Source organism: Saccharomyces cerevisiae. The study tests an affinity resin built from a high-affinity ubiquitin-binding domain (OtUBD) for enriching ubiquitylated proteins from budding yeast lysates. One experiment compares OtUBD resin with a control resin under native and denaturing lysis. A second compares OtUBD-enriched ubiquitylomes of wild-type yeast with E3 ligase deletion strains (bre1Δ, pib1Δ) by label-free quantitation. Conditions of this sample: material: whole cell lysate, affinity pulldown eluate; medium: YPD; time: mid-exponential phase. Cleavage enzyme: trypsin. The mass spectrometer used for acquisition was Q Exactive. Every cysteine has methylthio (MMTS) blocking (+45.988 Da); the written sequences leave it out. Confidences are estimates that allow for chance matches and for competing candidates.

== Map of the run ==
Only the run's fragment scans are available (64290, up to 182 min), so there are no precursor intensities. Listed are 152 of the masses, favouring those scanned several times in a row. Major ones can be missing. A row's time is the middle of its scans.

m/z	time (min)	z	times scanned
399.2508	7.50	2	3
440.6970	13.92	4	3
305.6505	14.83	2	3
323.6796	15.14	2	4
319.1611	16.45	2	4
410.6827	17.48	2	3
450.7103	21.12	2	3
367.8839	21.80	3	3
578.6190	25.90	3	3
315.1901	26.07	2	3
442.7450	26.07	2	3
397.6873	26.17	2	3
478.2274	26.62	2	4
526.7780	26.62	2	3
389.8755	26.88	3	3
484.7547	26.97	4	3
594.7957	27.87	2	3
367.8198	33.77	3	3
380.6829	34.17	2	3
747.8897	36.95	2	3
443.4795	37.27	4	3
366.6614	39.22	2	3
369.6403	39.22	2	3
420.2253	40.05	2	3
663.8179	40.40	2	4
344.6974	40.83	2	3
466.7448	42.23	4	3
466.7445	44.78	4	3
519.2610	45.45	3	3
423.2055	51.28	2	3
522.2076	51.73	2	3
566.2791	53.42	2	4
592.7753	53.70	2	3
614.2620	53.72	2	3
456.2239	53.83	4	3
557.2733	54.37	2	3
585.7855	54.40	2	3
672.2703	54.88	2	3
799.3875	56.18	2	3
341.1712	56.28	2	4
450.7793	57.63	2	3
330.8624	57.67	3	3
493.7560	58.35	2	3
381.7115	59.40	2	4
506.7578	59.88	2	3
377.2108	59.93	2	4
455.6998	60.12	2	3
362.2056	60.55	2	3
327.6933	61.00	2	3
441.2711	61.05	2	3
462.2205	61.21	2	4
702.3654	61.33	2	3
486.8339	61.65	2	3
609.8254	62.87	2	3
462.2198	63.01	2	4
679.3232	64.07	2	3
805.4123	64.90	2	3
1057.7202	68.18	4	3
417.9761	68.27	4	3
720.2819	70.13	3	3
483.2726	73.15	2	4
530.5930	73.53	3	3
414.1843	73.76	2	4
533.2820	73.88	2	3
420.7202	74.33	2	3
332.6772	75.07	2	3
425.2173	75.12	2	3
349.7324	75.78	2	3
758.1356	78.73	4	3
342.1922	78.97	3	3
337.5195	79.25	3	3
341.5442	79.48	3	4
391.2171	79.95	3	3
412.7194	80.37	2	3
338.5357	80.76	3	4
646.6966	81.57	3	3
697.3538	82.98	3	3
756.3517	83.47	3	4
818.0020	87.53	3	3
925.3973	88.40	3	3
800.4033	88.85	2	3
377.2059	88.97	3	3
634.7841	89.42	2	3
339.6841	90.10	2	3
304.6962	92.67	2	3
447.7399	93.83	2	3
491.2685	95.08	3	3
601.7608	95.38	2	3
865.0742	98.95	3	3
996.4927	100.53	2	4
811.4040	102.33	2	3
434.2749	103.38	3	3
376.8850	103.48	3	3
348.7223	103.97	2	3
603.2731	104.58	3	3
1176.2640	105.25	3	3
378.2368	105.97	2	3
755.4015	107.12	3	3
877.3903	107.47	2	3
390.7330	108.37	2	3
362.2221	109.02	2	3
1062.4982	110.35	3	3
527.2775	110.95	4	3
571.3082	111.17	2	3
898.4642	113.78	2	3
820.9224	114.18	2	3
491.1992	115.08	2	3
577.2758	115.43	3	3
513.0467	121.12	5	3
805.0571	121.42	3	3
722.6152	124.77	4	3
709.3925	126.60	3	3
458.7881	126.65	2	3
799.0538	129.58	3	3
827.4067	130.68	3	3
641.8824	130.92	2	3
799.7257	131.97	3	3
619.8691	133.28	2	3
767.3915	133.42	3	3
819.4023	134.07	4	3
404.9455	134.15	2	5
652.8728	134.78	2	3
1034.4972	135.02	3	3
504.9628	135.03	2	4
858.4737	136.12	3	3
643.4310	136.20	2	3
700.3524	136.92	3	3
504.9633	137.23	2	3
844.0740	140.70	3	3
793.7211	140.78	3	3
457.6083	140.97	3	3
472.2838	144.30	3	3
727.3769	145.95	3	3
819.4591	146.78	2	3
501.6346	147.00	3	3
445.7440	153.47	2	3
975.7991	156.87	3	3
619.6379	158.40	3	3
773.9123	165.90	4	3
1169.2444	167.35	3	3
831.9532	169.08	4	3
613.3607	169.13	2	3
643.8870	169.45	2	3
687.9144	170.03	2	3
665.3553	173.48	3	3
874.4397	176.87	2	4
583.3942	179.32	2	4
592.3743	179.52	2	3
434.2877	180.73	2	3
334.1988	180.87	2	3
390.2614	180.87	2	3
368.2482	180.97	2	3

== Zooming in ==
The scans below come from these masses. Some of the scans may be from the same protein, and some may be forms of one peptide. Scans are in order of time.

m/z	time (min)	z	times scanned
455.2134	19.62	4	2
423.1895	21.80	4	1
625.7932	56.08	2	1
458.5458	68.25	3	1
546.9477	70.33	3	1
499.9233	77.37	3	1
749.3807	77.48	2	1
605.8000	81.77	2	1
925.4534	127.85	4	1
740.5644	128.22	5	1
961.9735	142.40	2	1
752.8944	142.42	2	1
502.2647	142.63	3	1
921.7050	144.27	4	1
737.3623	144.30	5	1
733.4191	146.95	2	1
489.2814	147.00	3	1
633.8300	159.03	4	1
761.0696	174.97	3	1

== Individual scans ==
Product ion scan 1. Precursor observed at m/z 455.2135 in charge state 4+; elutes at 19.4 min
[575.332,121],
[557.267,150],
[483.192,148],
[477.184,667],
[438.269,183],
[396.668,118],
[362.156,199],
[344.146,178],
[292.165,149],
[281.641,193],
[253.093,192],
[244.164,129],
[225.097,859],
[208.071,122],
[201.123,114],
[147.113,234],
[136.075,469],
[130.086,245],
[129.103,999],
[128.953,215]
Ions assigned:
| m/z | ion |
|---|---|
| 129.103 | y1-H2O |
| 225.097 | b2 |
| 477.184 | b4 |
| 136.075 | Imm-Y |
| 130.086 | y1-NH3 |
| 147.113 | y1 |
| 362.156 | b3 |
| 253.093 | int HD |
| 438.269 | y3 |
| 344.146 | b3-H2O |
| 557.267 | y9++ |
| 292.165 | int YK |
| 575.332 | y4 |
| 396.668 | b7++ |
Proposed peptides:
- SHHDIDSDHAQHYKK (prob. 99%)
Protein: Protein transport protein SEC23 (SEC23, P15303)

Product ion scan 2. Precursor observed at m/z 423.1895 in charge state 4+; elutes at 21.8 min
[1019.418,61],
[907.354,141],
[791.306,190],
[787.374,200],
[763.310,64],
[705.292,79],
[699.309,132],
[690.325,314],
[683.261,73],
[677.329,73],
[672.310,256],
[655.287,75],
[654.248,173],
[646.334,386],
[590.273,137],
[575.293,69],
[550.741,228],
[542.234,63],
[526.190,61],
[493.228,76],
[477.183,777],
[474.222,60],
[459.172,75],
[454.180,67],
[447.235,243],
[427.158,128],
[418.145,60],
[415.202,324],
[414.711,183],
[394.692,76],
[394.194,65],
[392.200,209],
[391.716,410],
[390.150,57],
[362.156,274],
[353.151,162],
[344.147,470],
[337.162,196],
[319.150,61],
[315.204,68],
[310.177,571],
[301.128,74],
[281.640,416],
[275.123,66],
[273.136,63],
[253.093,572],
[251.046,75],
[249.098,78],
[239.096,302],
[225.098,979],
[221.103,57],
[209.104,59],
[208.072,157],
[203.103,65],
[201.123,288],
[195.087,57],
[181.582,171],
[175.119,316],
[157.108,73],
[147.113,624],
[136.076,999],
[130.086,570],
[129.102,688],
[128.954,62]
Against scan 1, the neutral mass is about 128.10 Da lighter. Shared peaks include scan 1's b2, b3, b4 and y1. Moved by the same mass, divided by the ion's charge: that scan's y3 to 310.177 (y2 here), y4 to 447.235 (y3 here), y9++ to 493.228 (y8++ here).
Ions assigned:
| m/z | ion |
|---|---|
| 136.076 | Imm-Y |
| 225.098 | b2 |
| 477.183 | b4 |
| 129.102 | y1-H2O |
| 147.113 | y1 |
| 253.093 | int HD |
| 310.177 | y2 |
| 130.086 | y1-NH3 |
| 344.147 | b3-H2O |
| 646.334 | y5 |
| 239.096 | b4++ |
| 362.156 | b3 |
| 447.235 | y3 |
| 550.741 | y9++ |
| 392.200 | y6++ |
| 337.162 | int HAQ |
| 181.582 | b3++ |
| 353.151 | b6++ |
| 907.354 | b8 |
| 590.273 | b5 |
| 705.292 | b6 |
| 493.228 | y8++ |
| 459.172 | b4-H2O |
| 301.128 | int HY |
| 575.293 | y4 |
| 454.180 | b8++ |
| 275.123 | int HH |
| 763.310 | b13-H2O++ |
| 273.136 | int HY-CO |
| 474.222 | int HAQH |
| 209.104 | int HA |
| 390.150 | int HHD |
Proposed peptides:
- SHHDIDSDHAQHYK (prob. 99%)
Protein: Protein transport protein SEC23 (SEC23, P15303)

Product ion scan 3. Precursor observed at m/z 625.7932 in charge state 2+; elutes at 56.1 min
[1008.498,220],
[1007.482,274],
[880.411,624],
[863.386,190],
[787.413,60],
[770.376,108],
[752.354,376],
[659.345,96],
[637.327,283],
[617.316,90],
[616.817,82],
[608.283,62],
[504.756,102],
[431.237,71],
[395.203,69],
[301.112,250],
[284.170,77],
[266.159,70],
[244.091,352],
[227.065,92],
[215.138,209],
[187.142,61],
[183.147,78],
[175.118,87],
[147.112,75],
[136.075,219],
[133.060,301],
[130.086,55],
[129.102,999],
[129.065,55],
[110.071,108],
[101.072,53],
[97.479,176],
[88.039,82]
Ions assigned:
| m/z | ion |
|---|---|
| 129.102 | y1-H2O |
| 244.091 | b2 |
| 1007.482 | y8 |
| 301.112 | b3 |
| 136.075 | Imm-Y |
| 110.071 | Imm-H |
| 770.376 | y6-NH3 |
| 659.345 | y5 |
| 227.065 | b2-NH3 |
| 88.039 | a1 |
| 284.170 | y2 |
| 147.112 | y1 |
| 431.237 | y3 |
| 266.159 | y2-H2O |
| 787.413 | y6 |
| 130.086 | y1-NH3 |
| 101.072 | Imm-Q |
Proposed peptides:
- DQGYQVEFHK (prob. 99%)
Protein: D-3-phosphoglycerate dehydrogenase 2 (SER33, P40510)

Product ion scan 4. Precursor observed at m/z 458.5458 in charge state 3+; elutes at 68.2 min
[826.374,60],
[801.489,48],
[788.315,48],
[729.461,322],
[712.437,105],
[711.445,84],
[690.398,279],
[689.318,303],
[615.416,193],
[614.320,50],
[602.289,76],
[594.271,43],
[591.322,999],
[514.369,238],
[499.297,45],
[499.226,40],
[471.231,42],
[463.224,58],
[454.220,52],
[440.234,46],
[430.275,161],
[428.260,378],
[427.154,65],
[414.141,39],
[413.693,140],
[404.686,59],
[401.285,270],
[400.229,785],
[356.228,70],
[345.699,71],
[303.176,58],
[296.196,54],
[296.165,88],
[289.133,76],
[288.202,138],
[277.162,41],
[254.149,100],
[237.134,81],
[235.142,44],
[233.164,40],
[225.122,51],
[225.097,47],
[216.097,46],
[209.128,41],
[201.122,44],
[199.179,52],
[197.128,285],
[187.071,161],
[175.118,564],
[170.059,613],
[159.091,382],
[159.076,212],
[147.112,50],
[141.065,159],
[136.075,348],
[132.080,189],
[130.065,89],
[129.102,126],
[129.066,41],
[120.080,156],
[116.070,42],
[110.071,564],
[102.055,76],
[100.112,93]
Ions assigned:
| m/z | ion |
|---|---|
| 400.229 | y3 |
| 175.118 | y1 |
| 110.071 | Imm-H |
| 159.091 | Imm-W |
| 689.318 | y6 |
| 120.080 | Imm-F |
| 413.693 | y7++ |
| 602.289 | y5 |
| 427.154 | int HSSD |
| 826.374 | y7 |
| 404.686 | y7-H2O++ |
| 303.176 | y2 |
| 463.224 | y8++ |
| 454.220 | y8-H2O++ |
| 594.271 | y10++ |
| 499.226 | int FDVH |
Proposed peptides:
- WFDVHSSDPQR (prob. 99%)
Protein: AP-2 complex subunit sigma (APS2, Q00381)

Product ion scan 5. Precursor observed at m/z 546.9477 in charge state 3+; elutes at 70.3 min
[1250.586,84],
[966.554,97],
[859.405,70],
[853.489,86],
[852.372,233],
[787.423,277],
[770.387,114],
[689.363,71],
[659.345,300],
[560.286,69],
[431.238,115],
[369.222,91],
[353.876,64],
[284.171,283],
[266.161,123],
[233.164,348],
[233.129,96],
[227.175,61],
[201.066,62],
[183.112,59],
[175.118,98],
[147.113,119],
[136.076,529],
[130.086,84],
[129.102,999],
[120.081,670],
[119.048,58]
Against scan 3, this peptide measures about 388.25 Da heavier. Shared peaks include that scan's y1, y2, y3, y5 and y6. Shifted by that mass: that scan's b3 to 689.363 (b6 here).
Ions assigned:
| m/z | ion |
|---|---|
| 129.102 | y1-H2O |
| 120.081 | Imm-F |
| 136.076 | Imm-Y |
| 233.164 | a2 |
| 659.345 | y5 |
| 284.171 | y2 |
| 787.423 | y6 |
| 266.161 | y2-H2O |
| 147.113 | y1 |
| 431.238 | y3 |
| 770.387 | y6-NH3 |
| 130.086 | y1-NH3 |
| 1250.586 | y10 |
| 689.363 | b6 |
| 560.286 | y4 |
Proposed peptides:
- IFKDQGYQVEFHK (prob. 99%)
Protein: D-3-phosphoglycerate dehydrogenase 2 (SER33, P40510)

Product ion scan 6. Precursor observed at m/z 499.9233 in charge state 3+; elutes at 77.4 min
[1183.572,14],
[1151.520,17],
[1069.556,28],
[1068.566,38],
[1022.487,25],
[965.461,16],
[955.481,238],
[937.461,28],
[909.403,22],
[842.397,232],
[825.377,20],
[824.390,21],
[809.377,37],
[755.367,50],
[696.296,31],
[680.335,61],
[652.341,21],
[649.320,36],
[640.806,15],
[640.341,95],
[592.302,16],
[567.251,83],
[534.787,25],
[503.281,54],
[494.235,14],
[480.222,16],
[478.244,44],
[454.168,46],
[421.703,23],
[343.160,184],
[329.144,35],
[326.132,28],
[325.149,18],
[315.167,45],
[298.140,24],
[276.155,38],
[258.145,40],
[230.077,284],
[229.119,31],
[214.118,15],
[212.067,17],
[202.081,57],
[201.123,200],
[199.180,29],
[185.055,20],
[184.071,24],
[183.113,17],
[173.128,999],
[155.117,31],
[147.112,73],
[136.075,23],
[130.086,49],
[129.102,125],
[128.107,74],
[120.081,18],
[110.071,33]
Ions assigned:
| m/z | ion |
|---|---|
| 173.128 | a2 |
| 230.077 | int ND |
| 955.481 | y8 |
| 842.397 | y7 |
| 201.123 | b2 |
| 343.160 | int NDI |
| 129.102 | y1-H2O |
| 640.341 | y5 |
| 147.112 | y1 |
| 202.081 | int ND-CO |
| 503.281 | y4 |
| 755.367 | y6 |
| 130.086 | y1-NH3 |
| 454.168 | int SDHN |
| 315.167 | b3 |
| 478.244 | y8++ |
| 258.145 | y2-H2O |
| 276.155 | y2 |
| 1068.566 | y9 |
| 649.320 | y11++ |
| 329.144 | int VND |
| 110.071 | Imm-H |
| 229.119 | int DI |
| 534.787 | y9++ |
| 298.140 | b3-NH3 |
| 421.703 | y7++ |
| 824.390 | y7-H2O |
| 825.377 | y7-NH3 |
| 183.113 | b2-H2O |
| 592.302 | y10++ |
| 480.222 | int DHNI |
| 214.118 | int VN |
| 640.806 | y11-NH3++ |
| 494.235 | int HNIE |
Proposed peptides:
- TVNDILSDHNIEK (prob. 99%)
Protein: D-3-phosphoglycerate dehydrogenase 2 (SER33, P40510)

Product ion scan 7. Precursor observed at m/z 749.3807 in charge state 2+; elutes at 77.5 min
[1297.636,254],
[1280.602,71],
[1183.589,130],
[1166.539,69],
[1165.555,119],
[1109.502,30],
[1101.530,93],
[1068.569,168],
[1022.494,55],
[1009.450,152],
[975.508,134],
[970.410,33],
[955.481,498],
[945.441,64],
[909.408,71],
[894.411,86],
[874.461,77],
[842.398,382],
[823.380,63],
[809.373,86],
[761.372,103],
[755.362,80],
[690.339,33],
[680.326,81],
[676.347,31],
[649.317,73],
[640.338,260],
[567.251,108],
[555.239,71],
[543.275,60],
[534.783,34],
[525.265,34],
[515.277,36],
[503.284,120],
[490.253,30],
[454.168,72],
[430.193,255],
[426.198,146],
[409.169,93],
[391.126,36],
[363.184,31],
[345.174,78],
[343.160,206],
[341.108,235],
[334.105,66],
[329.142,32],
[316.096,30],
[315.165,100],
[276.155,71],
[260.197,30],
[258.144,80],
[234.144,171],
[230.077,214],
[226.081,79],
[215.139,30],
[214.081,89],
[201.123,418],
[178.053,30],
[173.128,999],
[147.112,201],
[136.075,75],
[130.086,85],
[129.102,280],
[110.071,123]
The same neutral mass as scan 6, in a different charge state and at about the same time. The peaks in common include that scan's y4, y5, y6, y7, y8, y9, y9++ and y11++.
Ions assigned:
| m/z | ion |
|---|---|
| 173.128 | a2 |
| 955.481 | y8 |
| 201.123 | b2 |
| 842.398 | y7 |
| 129.102 | y1-H2O |
| 640.338 | y5 |
| 430.193 | b4 |
| 1297.636 | y11 |
| 230.077 | int ND |
| 343.160 | int NDI |
| 147.112 | y1 |
| 1068.569 | y9 |
| 1183.589 | y10 |
| 110.071 | Imm-H |
| 503.284 | y4 |
| 315.165 | b3 |
| 130.086 | y1-NH3 |
| 755.362 | y6 |
| 258.144 | y2-H2O |
| 649.317 | y11++ |
| 454.168 | int SDHN |
| 276.155 | y2 |
| 1280.602 | y11-NH3 |
| 543.275 | b5 |
| 515.277 | a5 |
| 525.265 | b5-H2O |
| 534.783 | y9++ |
| 690.339 | y12-NH3++ |
| 329.142 | int VND |
Proposed peptides:
- TVNDILSDHNIEK (prob. 99%)
Protein: D-3-phosphoglycerate dehydrogenase 2 (SER33, P40510)

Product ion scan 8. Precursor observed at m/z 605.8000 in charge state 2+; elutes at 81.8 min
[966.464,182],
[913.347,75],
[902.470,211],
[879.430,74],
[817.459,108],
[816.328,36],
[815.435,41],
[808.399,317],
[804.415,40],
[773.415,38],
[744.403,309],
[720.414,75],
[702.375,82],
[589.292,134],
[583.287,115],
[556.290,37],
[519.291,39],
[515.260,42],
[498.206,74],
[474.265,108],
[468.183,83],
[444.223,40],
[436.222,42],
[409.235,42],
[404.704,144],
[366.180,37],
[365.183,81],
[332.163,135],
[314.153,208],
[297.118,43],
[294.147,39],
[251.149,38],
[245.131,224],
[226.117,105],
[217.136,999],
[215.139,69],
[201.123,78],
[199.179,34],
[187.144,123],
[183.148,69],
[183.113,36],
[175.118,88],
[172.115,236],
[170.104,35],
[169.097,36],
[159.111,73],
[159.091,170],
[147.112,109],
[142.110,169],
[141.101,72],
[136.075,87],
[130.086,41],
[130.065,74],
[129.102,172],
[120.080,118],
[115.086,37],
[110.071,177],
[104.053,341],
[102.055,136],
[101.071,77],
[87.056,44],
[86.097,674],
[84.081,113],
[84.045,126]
Ions assigned:
| m/z | ion |
|---|---|
| 217.136 | a2 |
| 86.097 | Imm-L/I |
| 104.053 | Imm-M |
| 808.399 | y7 |
| 744.403 | y7-CH4SO |
| 245.131 | b2 |
| 902.470 | y9-CH4SO |
| 314.153 | b3-H2O |
| 966.464 | y9 |
| 129.102 | y1-H2O |
| 404.704 | y7++ |
| 332.163 | b3 |
| 84.045 | Imm-Q-NH3 |
| 120.080 | Imm-F |
| 583.287 | y5 |
| 84.081 | Imm-K-NH3 |
| 147.112 | y1 |
| 226.117 | int PQ |
| 365.183 | y3 |
| 201.123 | int LS |
| 101.071 | Imm-Q |
| 879.430 | y8 |
| 141.101 | int AP-CO |
| 436.222 | y4 |
| 515.260 | int PQFAA |
| 130.086 | y1-NH3 |
| 815.435 | y8-CH4SO |
| 444.223 | int APQF |
| 294.147 | y2 |
| 519.291 | y5-CH4SO |
| 183.113 | int LS-H2O |
| 169.097 | int AP |
Proposed peptides:
- MLSAPQFAAM(ox)K (prob. 99%)
Protein: D-3-phosphoglycerate dehydrogenase 2 (SER33, P40510) (or a close relative)

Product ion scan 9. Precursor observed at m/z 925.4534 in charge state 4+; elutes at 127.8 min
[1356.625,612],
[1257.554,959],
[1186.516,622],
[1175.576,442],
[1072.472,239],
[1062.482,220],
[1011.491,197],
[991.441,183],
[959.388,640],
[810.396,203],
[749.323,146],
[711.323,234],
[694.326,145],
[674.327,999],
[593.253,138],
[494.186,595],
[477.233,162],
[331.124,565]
Ions assigned:
| m/z | ion |
|---|---|
| 674.327 | y6 |
| 1175.576 | b10 |
| 1062.482 | b9 |
| 810.396 | y17++ |
| 1011.491 | y9 |
| 991.441 | b8 |
| 749.323 | b6 |
| 694.326 | b12-H2O++ |
Proposed peptides:
- GDREYQLEALTEM(ox)LTGQKPTGPGGAASHLPNAMNK (prob. 60%)
Protein: Protein transport protein SEC23 (SEC23, P15303), if the peptide is right

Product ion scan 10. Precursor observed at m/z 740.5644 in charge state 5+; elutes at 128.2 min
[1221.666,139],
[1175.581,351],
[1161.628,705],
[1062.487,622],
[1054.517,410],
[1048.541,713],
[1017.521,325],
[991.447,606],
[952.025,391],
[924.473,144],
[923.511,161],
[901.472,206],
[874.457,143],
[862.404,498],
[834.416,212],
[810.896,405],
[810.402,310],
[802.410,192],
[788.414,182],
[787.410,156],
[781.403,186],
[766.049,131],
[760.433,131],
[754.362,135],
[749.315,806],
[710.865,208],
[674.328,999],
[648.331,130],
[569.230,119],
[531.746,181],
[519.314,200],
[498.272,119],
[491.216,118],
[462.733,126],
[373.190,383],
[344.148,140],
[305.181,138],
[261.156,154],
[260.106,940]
Ions assigned:
| m/z | ion |
|---|---|
| 674.328 | y6 |
| 749.315 | b6 |
| 1062.487 | b9 |
| 991.447 | b8 |
| 862.404 | b7 |
| 810.896 | y17++ iso1 |
| 1175.581 | b10 |
| 1017.521 | y21++ |
| 810.402 | y17++ |
| 834.416 | a7 |
| 531.746 | b9++ |
| 787.410 | y7 |
| 261.156 | y2 |
| 924.473 | y8 |
| 874.457 | y18++ |
| 462.733 | y8++ |
| 491.216 | int LTEM(ox) |
Proposed peptides:
- GDREYQLEALTEM(ox)LTGQKPTGPGGAASHLPNAMNK (prob. 90%)
Protein: Protein transport protein SEC23 (SEC23, P15303)

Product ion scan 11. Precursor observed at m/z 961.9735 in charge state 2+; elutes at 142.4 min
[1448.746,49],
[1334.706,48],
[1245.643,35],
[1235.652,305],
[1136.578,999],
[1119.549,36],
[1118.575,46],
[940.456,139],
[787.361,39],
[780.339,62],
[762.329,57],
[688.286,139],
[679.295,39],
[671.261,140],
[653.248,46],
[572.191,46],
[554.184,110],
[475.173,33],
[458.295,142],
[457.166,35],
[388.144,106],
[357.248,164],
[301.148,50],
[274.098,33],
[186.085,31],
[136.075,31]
Ions assigned:
| m/z | ion |
|---|---|
| 1136.578 | y10 |
| 1235.652 | y11 |
| 357.248 | y3 |
| 458.295 | y4 |
| 671.261 | b7-NH3 |
| 940.456 | y8 |
| 688.286 | b7 |
| 388.144 | b4 |
| 301.148 | int SNV |
| 1448.746 | y13 |
| 1334.706 | y12 |
| 572.191 | b6-NH3 |
| 1118.575 | y10-H2O |
| 787.361 | b8 |
| 679.295 | int PVGCLY |
| 1119.549 | y10-NH3 |
| 457.166 | b5-H2O |
| 274.098 | b3 |
| 475.173 | b5 |
| 136.075 | Imm-Y |
| 186.085 | int AN |
Proposed peptides:
- SDANSNVVPVGCLYTPLK (prob. 99%)
Protein: Protein transport protein SEC23 (SEC23, P15303)

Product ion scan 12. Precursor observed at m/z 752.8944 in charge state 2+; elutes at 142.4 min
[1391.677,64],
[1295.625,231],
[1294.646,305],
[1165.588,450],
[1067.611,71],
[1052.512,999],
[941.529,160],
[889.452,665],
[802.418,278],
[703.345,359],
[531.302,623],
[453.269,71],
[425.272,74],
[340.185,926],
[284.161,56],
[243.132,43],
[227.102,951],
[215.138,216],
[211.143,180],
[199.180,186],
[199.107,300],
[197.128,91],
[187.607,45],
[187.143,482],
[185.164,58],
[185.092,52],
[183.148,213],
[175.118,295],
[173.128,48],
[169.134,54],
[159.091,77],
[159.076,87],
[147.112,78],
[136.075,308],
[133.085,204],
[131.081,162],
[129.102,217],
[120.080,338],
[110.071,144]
Ions assigned:
| m/z | ion |
|---|---|
| 1052.512 | y9 |
| 227.102 | int PE |
| 340.185 | b3 |
| 889.452 | y8 |
| 531.302 | y4 |
| 1165.588 | y10 |
| 703.345 | y6 |
| 136.075 | Imm-Y |
| 1294.646 | y11 |
| 199.107 | int PE-CO |
| 175.118 | y1 |
| 802.418 | y7 |
| 215.138 | int EI-CO |
| 183.148 | a2 |
| 211.143 | b2 |
| 159.091 | Imm-W |
| 425.272 | a4 |
| 453.269 | b4 |
| 243.132 | int EI |
Proposed peptides:
- IPEIYSVGDWGIR (prob. 99%)
Protein: Protein-lysine N-methyltransferase EFM1 (EFM1, P38732)

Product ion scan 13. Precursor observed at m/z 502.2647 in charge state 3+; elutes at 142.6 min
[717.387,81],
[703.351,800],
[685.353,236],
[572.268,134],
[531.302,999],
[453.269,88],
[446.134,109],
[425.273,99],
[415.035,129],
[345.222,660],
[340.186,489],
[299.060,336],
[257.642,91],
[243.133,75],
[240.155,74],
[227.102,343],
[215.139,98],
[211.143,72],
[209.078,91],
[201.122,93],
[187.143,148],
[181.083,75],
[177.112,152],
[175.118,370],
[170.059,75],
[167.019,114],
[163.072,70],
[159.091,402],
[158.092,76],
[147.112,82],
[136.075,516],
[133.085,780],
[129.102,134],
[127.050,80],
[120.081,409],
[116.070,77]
The same neutral mass as scan 12, at another charge and at about the same time. The peaks in common include scan 12's b2, b3, b4, y1, y4 and y6.
Ions assigned:
| m/z | ion |
|---|---|
| 531.302 | y4 |
| 703.351 | y6 |
| 345.222 | y3 |
| 136.075 | Imm-Y |
| 340.186 | b3 |
| 159.091 | Imm-W |
| 175.118 | y1 |
| 227.102 | int PE |
| 685.353 | b6-H2O |
| 425.273 | a4 |
| 215.139 | int EI-CO |
| 257.642 | y4-NH3++ |
| 453.269 | b4 |
| 158.092 | y1-NH3 |
| 243.133 | int EI |
| 211.143 | b2 |
Proposed peptides:
- IPEIYSVGDWGIR (prob. 99%)
Protein: Protein-lysine N-methyltransferase EFM1 (EFM1, P38732)

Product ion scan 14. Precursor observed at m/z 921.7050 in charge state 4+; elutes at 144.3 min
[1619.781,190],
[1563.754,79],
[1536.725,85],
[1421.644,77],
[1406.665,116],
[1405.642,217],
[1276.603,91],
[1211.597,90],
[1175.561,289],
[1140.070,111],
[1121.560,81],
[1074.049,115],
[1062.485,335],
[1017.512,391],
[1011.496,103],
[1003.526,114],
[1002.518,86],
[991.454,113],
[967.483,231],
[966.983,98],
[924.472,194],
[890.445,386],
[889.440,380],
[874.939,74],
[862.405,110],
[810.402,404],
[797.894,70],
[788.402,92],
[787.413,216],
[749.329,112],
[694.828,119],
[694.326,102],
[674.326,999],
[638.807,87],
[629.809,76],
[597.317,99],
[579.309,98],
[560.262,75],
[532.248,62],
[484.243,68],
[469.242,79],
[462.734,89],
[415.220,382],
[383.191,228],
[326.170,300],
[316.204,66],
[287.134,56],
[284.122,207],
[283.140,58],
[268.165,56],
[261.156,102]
Ions assigned:
| m/z | ion |
|---|---|
| 674.326 | y6 |
| 810.402 | y17++ |
| 1017.512 | y21++ |
| 415.220 | int EALT |
| 1062.485 | b9 |
| 1175.561 | b10 |
| 967.483 | y20++ iso1 |
| 1405.642 | b12 |
| 787.413 | y7 |
| 924.472 | y8 |
| 1619.781 | y17 |
| 694.828 | b12-NH3++ |
| 1074.049 | y22++ |
| 991.454 | b8 |
| 749.329 | b6 |
| 862.405 | b7 |
| 1011.496 | y9 |
| 694.326 | b12-H2O++ |
| 261.156 | y2 |
| 966.983 | y20++ |
| 1276.603 | b11 |
| 462.734 | y8++ |
| 638.807 | b11++ |
| 1536.725 | b13 |
| 629.809 | b11-H2O++ |
| 283.140 | int PNA |
| 287.134 | int TGQ |
Proposed peptides:
- GDREYQLEALTEMLTGQKPTGPGGAASHLPNAMNK selected as M+1 (prob. 90%)
Protein: Protein transport protein SEC23 (SEC23, P15303)

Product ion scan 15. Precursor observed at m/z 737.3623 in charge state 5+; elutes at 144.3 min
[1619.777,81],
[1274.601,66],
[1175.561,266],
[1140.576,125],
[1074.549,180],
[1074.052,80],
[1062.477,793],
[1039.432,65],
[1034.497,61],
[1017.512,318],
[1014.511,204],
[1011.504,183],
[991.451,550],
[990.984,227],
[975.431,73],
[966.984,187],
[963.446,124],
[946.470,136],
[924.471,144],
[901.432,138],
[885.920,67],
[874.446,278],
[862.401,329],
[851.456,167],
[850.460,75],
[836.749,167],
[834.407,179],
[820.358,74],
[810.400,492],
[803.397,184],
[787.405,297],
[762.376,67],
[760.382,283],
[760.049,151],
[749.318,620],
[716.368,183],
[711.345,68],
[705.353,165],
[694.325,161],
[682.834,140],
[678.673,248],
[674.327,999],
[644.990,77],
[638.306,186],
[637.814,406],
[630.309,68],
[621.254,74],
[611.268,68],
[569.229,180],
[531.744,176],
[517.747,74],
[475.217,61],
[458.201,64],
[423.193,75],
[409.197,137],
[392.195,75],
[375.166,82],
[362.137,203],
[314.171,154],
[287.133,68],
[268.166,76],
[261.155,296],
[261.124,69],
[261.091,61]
Relative to scan 10, the neutral mass is about 16.01 Da lighter. Recurring here: that scan's b10, y2, y6, y7, y8, y17++, y18++ and y21++.
Ions assigned:
| m/z | ion |
|---|---|
| 674.327 | y6 |
| 1062.477 | b9 |
| 749.318 | b6 |
| 991.451 | b8 |
| 810.400 | y17++ |
| 862.401 | b7 |
| 1017.512 | y21++ |
| 787.405 | y7 |
| 261.155 | y2 |
| 760.382 | y23+++ iso1 |
| 874.446 | y18++ |
| 1175.561 | b10 |
| 678.673 | y21+++ |
| 362.137 | int TEM |
| 966.984 | y20++ |
| 716.368 | y22+++ |
| 1011.504 | y9 |
| 1074.549 | y22++ iso1 |
| 834.407 | a7 |
| 531.744 | b9++ |
| 836.749 | y25+++ |
| 694.325 | b12-H2O++ |
| 314.171 | int LEA |
| 760.049 | y23+++ |
| 924.471 | y8 |
| 682.834 | y14++ |
| 963.446 | a8 |
| 375.166 | b6++ |
| 1619.777 | y17 |
| 1074.052 | y22++ |
| 644.990 | y20+++ |
| 392.195 | y3 |
| 423.193 | b7-NH3++ |
| 621.254 | b5 |
| 287.133 | int TGQ |
| 630.309 | b11-NH3++ |
| 711.345 | y15++ |
| 458.201 | b4 |
| 261.091 | int EM |
| 475.217 | int LTEM |
Proposed peptides:
- GDREYQLEALTEMLTGQKPTGPGGAASHLPNAMNK (prob. 99%)
Protein: Protein transport protein SEC23 (SEC23, P15303)

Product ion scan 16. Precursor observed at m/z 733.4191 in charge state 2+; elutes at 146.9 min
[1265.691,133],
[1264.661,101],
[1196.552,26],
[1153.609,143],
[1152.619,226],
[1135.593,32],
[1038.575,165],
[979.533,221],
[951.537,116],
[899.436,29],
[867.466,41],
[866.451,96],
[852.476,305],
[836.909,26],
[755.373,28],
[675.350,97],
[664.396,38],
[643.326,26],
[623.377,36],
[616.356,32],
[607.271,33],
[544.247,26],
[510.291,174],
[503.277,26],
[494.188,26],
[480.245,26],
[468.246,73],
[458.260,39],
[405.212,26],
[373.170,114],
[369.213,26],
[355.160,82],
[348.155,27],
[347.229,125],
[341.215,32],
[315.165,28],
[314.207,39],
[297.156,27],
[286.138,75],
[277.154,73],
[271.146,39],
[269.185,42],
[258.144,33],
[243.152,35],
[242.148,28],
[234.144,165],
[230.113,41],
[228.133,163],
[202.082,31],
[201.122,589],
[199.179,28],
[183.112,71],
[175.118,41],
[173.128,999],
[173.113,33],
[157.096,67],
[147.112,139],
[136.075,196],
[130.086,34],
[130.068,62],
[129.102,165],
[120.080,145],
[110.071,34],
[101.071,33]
Ions assigned:
| m/z | ion |
|---|---|
| 173.128 | a2 |
| 201.122 | b2 |
| 852.476 | y7 |
| 1152.619 | y10 |
| 136.075 | Imm-Y |
| 510.291 | y4 |
| 129.102 | y1-H2O |
| 1038.575 | y9 |
| 234.144 | y2 |
| 228.133 | int LN |
| 147.112 | y1 |
| 1265.691 | y11 |
| 347.229 | y3 |
| 951.537 | y8 |
| 277.154 | int LY |
| 183.112 | b2-H2O |
| 230.113 | int TQ |
| 314.207 | b3 |
| 623.377 | y5 |
| 130.086 | y1-NH3 |
| 101.071 | Imm-Q |
| 1135.593 | y10-NH3 |
| 341.215 | int LLN |
| 202.082 | int NS |
| 242.148 | int QL |
| 315.165 | int LNS |
| 297.156 | int LNS-H2O |
| 405.212 | int QLY |
Proposed peptides:
- SLLNSVTQLYLSK (prob. 99%)
Protein: Protein-lysine N-methyltransferase EFM1 (EFM1, P38732)

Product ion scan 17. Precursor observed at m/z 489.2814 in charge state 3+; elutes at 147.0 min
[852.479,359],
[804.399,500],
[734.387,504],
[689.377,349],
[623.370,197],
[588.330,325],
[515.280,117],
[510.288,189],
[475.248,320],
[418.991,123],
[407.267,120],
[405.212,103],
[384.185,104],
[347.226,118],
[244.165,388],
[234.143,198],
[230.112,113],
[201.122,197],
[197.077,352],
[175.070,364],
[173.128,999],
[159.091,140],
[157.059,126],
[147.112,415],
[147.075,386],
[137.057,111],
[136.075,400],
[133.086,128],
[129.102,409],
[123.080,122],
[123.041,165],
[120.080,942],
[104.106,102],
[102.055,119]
The same neutral mass as scan 16, in a different charge state and at about the same time. Shared peaks include scan 16's b2, y1, y2, y3, y4, y5 and y7.
Ions assigned:
| m/z | ion |
|---|---|
| 173.128 | a2 |
| 147.112 | y1 |
| 129.102 | y1-H2O |
| 136.075 | Imm-Y |
| 852.479 | y7 |
| 234.143 | y2 |
| 623.370 | y5 |
| 201.122 | b2 |
| 510.288 | y4 |
| 347.226 | y3 |
| 515.280 | b5 |
| 405.212 | int QLY |
Proposed peptides:
- SLLNSVTQLYLSK (prob. 99%)
Protein: Protein-lysine N-methyltransferase EFM1 (EFM1, P38732)

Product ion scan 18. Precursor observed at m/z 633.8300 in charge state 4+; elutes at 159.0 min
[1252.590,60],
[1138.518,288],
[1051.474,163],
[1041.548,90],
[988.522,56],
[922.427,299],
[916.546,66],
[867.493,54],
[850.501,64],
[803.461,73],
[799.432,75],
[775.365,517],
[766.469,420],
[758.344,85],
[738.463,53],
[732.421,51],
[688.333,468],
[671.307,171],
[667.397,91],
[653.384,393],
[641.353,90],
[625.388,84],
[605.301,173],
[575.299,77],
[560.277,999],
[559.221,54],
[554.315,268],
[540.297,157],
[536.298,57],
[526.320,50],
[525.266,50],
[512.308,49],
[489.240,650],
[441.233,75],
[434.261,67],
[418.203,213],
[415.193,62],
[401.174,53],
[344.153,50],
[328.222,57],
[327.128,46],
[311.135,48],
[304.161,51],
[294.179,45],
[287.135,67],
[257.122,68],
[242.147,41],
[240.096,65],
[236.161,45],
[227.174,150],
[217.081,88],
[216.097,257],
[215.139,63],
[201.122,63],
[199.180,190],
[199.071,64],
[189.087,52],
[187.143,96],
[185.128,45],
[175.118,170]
Ions assigned:
| m/z | ion |
|---|---|
| 560.277 | y5 |
| 489.240 | y4 |
| 775.365 | y7 |
| 688.333 | y6 |
| 766.469 | b7 |
| 653.384 | b6 |
| 922.427 | y8 |
| 1138.518 | y10 |
| 554.315 | int PETLL |
| 216.097 | int SQ |
| 418.203 | y3 |
| 199.180 | int LL-CO |
| 671.307 | y6-NH3 |
| 175.118 | y1 |
| 1051.474 | y9 |
| 540.297 | b5 |
| 227.174 | int LL |
| 187.143 | int TL-CO |
| 667.397 | int PETLLI |
| 217.081 | int SE |
| 758.344 | y7-NH3 |
| 625.388 | a6 |
| 441.233 | int PETL |
| 257.122 | int QQ |
| 287.135 | y2-NH3 |
| 199.071 | int SE-H2O |
| 201.122 | int LS |
| 215.139 | int TL |
| 415.193 | int SQQA |
| 328.222 | int TLL |
| 401.174 | y3-NH3 |
| 189.087 | int TS |
| 304.161 | y2 |
| 344.153 | int SQQ |
| 512.308 | a5 |
| 185.128 | int AL |
Proposed peptides:
- VPETLLITSQQALSEFSQAANER (prob. 99%)
Protein: Protein-lysine N-methyltransferase EFM1 (EFM1, P38732)

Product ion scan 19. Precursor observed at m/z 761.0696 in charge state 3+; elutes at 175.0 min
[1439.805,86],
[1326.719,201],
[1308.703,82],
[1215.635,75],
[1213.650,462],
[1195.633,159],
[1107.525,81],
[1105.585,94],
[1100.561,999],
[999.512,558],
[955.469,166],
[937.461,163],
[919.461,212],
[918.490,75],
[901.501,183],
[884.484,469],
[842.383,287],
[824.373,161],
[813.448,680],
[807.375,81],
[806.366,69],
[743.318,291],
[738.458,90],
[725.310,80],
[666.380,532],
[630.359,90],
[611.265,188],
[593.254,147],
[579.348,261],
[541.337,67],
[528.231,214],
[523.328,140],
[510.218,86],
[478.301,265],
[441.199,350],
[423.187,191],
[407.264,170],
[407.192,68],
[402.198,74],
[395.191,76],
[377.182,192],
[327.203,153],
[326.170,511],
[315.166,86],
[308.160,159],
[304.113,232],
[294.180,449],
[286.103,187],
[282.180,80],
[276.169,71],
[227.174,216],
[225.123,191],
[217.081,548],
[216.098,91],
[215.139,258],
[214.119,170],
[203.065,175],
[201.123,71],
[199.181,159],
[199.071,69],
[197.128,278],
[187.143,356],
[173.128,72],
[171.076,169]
Ions assigned:
| m/z | ion |
|---|---|
| 1100.561 | y10 |
| 813.448 | y7 |
| 999.512 | y9 |
| 217.081 | int TD |
| 666.380 | y6 |
| 326.170 | b3 |
| 884.484 | y8 |
| 1213.650 | y11 |
| 294.180 | y2 |
| 187.143 | int LT-CO |
| 441.199 | b4 |
| 743.318 | b8 |
| 842.383 | b9 |
| 197.128 | a2 |
| 478.301 | y4 |
| 579.348 | y5 |
| 215.139 | int LT |
| 304.113 | int TDS |
| 227.174 | int LL |
| 528.231 | b5 |
| 1326.719 | y12 |
| 225.123 | b2 |
| 423.187 | b4-H2O |
| 611.265 | b6-H2O |
| 286.103 | int TDS-H2O |
| 203.065 | int DS |
| 214.119 | int GGV |
| 407.264 | y3 |
| 955.469 | b10 |
| 937.461 | b10-H2O |
| 824.373 | b9-H2O |
| 1195.633 | y11-H2O |
| 199.181 | int LL-CO |
| 308.160 | b3-H2O |
| 327.203 | int GGVL |
| 216.098 | int TGG |
| 510.218 | b5-H2O |
| 315.166 | int TGGV |
| 1439.805 | y13 |
| 725.310 | b8-H2O |
| 276.169 | y2-H2O |
| 199.071 | int TD-H2O |
| 407.192 | int AFST |
Proposed peptides:
- (pyro)-QLTDSTGGVLLLTDAFSTAIFK (prob. 99%)
Protein: Protein transport protein SEC23 (SEC23, P15303)

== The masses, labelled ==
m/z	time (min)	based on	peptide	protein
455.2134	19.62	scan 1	SHHDIDSDHAQHYKK	SEC23
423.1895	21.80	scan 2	SHHDIDSDHAQHYK	SEC23
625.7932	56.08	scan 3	DQGYQVEFHK	SER33
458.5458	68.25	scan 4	WFDVHSSDPQR	APS2
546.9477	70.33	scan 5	IFKDQGYQVEFHK	SER33
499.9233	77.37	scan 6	TVNDILSDHNIEK	SER33
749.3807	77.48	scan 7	TVNDILSDHNIEK	SER33
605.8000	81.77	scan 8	MLSAPQFAAM(ox)K	SER33 (or a close relative)
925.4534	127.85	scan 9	GDREYQLEALTEM(ox)LTGQKPTGPGGAASHLPNAMNK (uncertain)	SEC23, if the peptide is right
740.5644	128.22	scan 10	GDREYQLEALTEM(ox)LTGQKPTGPGGAASHLPNAMNK	SEC23
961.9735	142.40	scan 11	SDANSNVVPVGCLYTPLK	SEC23
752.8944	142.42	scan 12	IPEIYSVGDWGIR	EFM1
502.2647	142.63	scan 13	IPEIYSVGDWGIR	EFM1
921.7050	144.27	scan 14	GDREYQLEALTEMLTGQKPTGPGGAASHLPNAMNK selected as M+1	SEC23
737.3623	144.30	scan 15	GDREYQLEALTEMLTGQKPTGPGGAASHLPNAMNK	SEC23
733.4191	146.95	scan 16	SLLNSVTQLYLSK	EFM1
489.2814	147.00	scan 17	SLLNSVTQLYLSK	EFM1
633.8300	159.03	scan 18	VPETLLITSQQALSEFSQAANER	EFM1
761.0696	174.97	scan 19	(pyro)-QLTDSTGGVLLLTDAFSTAIFK	SEC23

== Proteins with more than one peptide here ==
- Scans 1, 2, 10, 11, 14, 15 and 19: 5 peptides of Protein transport protein SEC23 (SEC23, P15303). These scans cover residues 24-41, 184-218, 310-324 and 360-381 of its 768 residues. Scan 9 may belong here too.
- Scans 3, 5, 6, 7 and 8: 4 peptides of D-3-phosphoglycerate dehydrogenase 2 (SER33, P40510). These scans cover residues 74-86, 267-277 and 413-425 of its 469 residues. 1 of the peptides could also come from a close relative.
- Scans 12, 13, 16, 17 and 18: 3 peptides of Protein-lysine N-methyltransferase EFM1 (EFM1, P38732). These scans cover residues 54-89 and 539-551 of its 585 residues.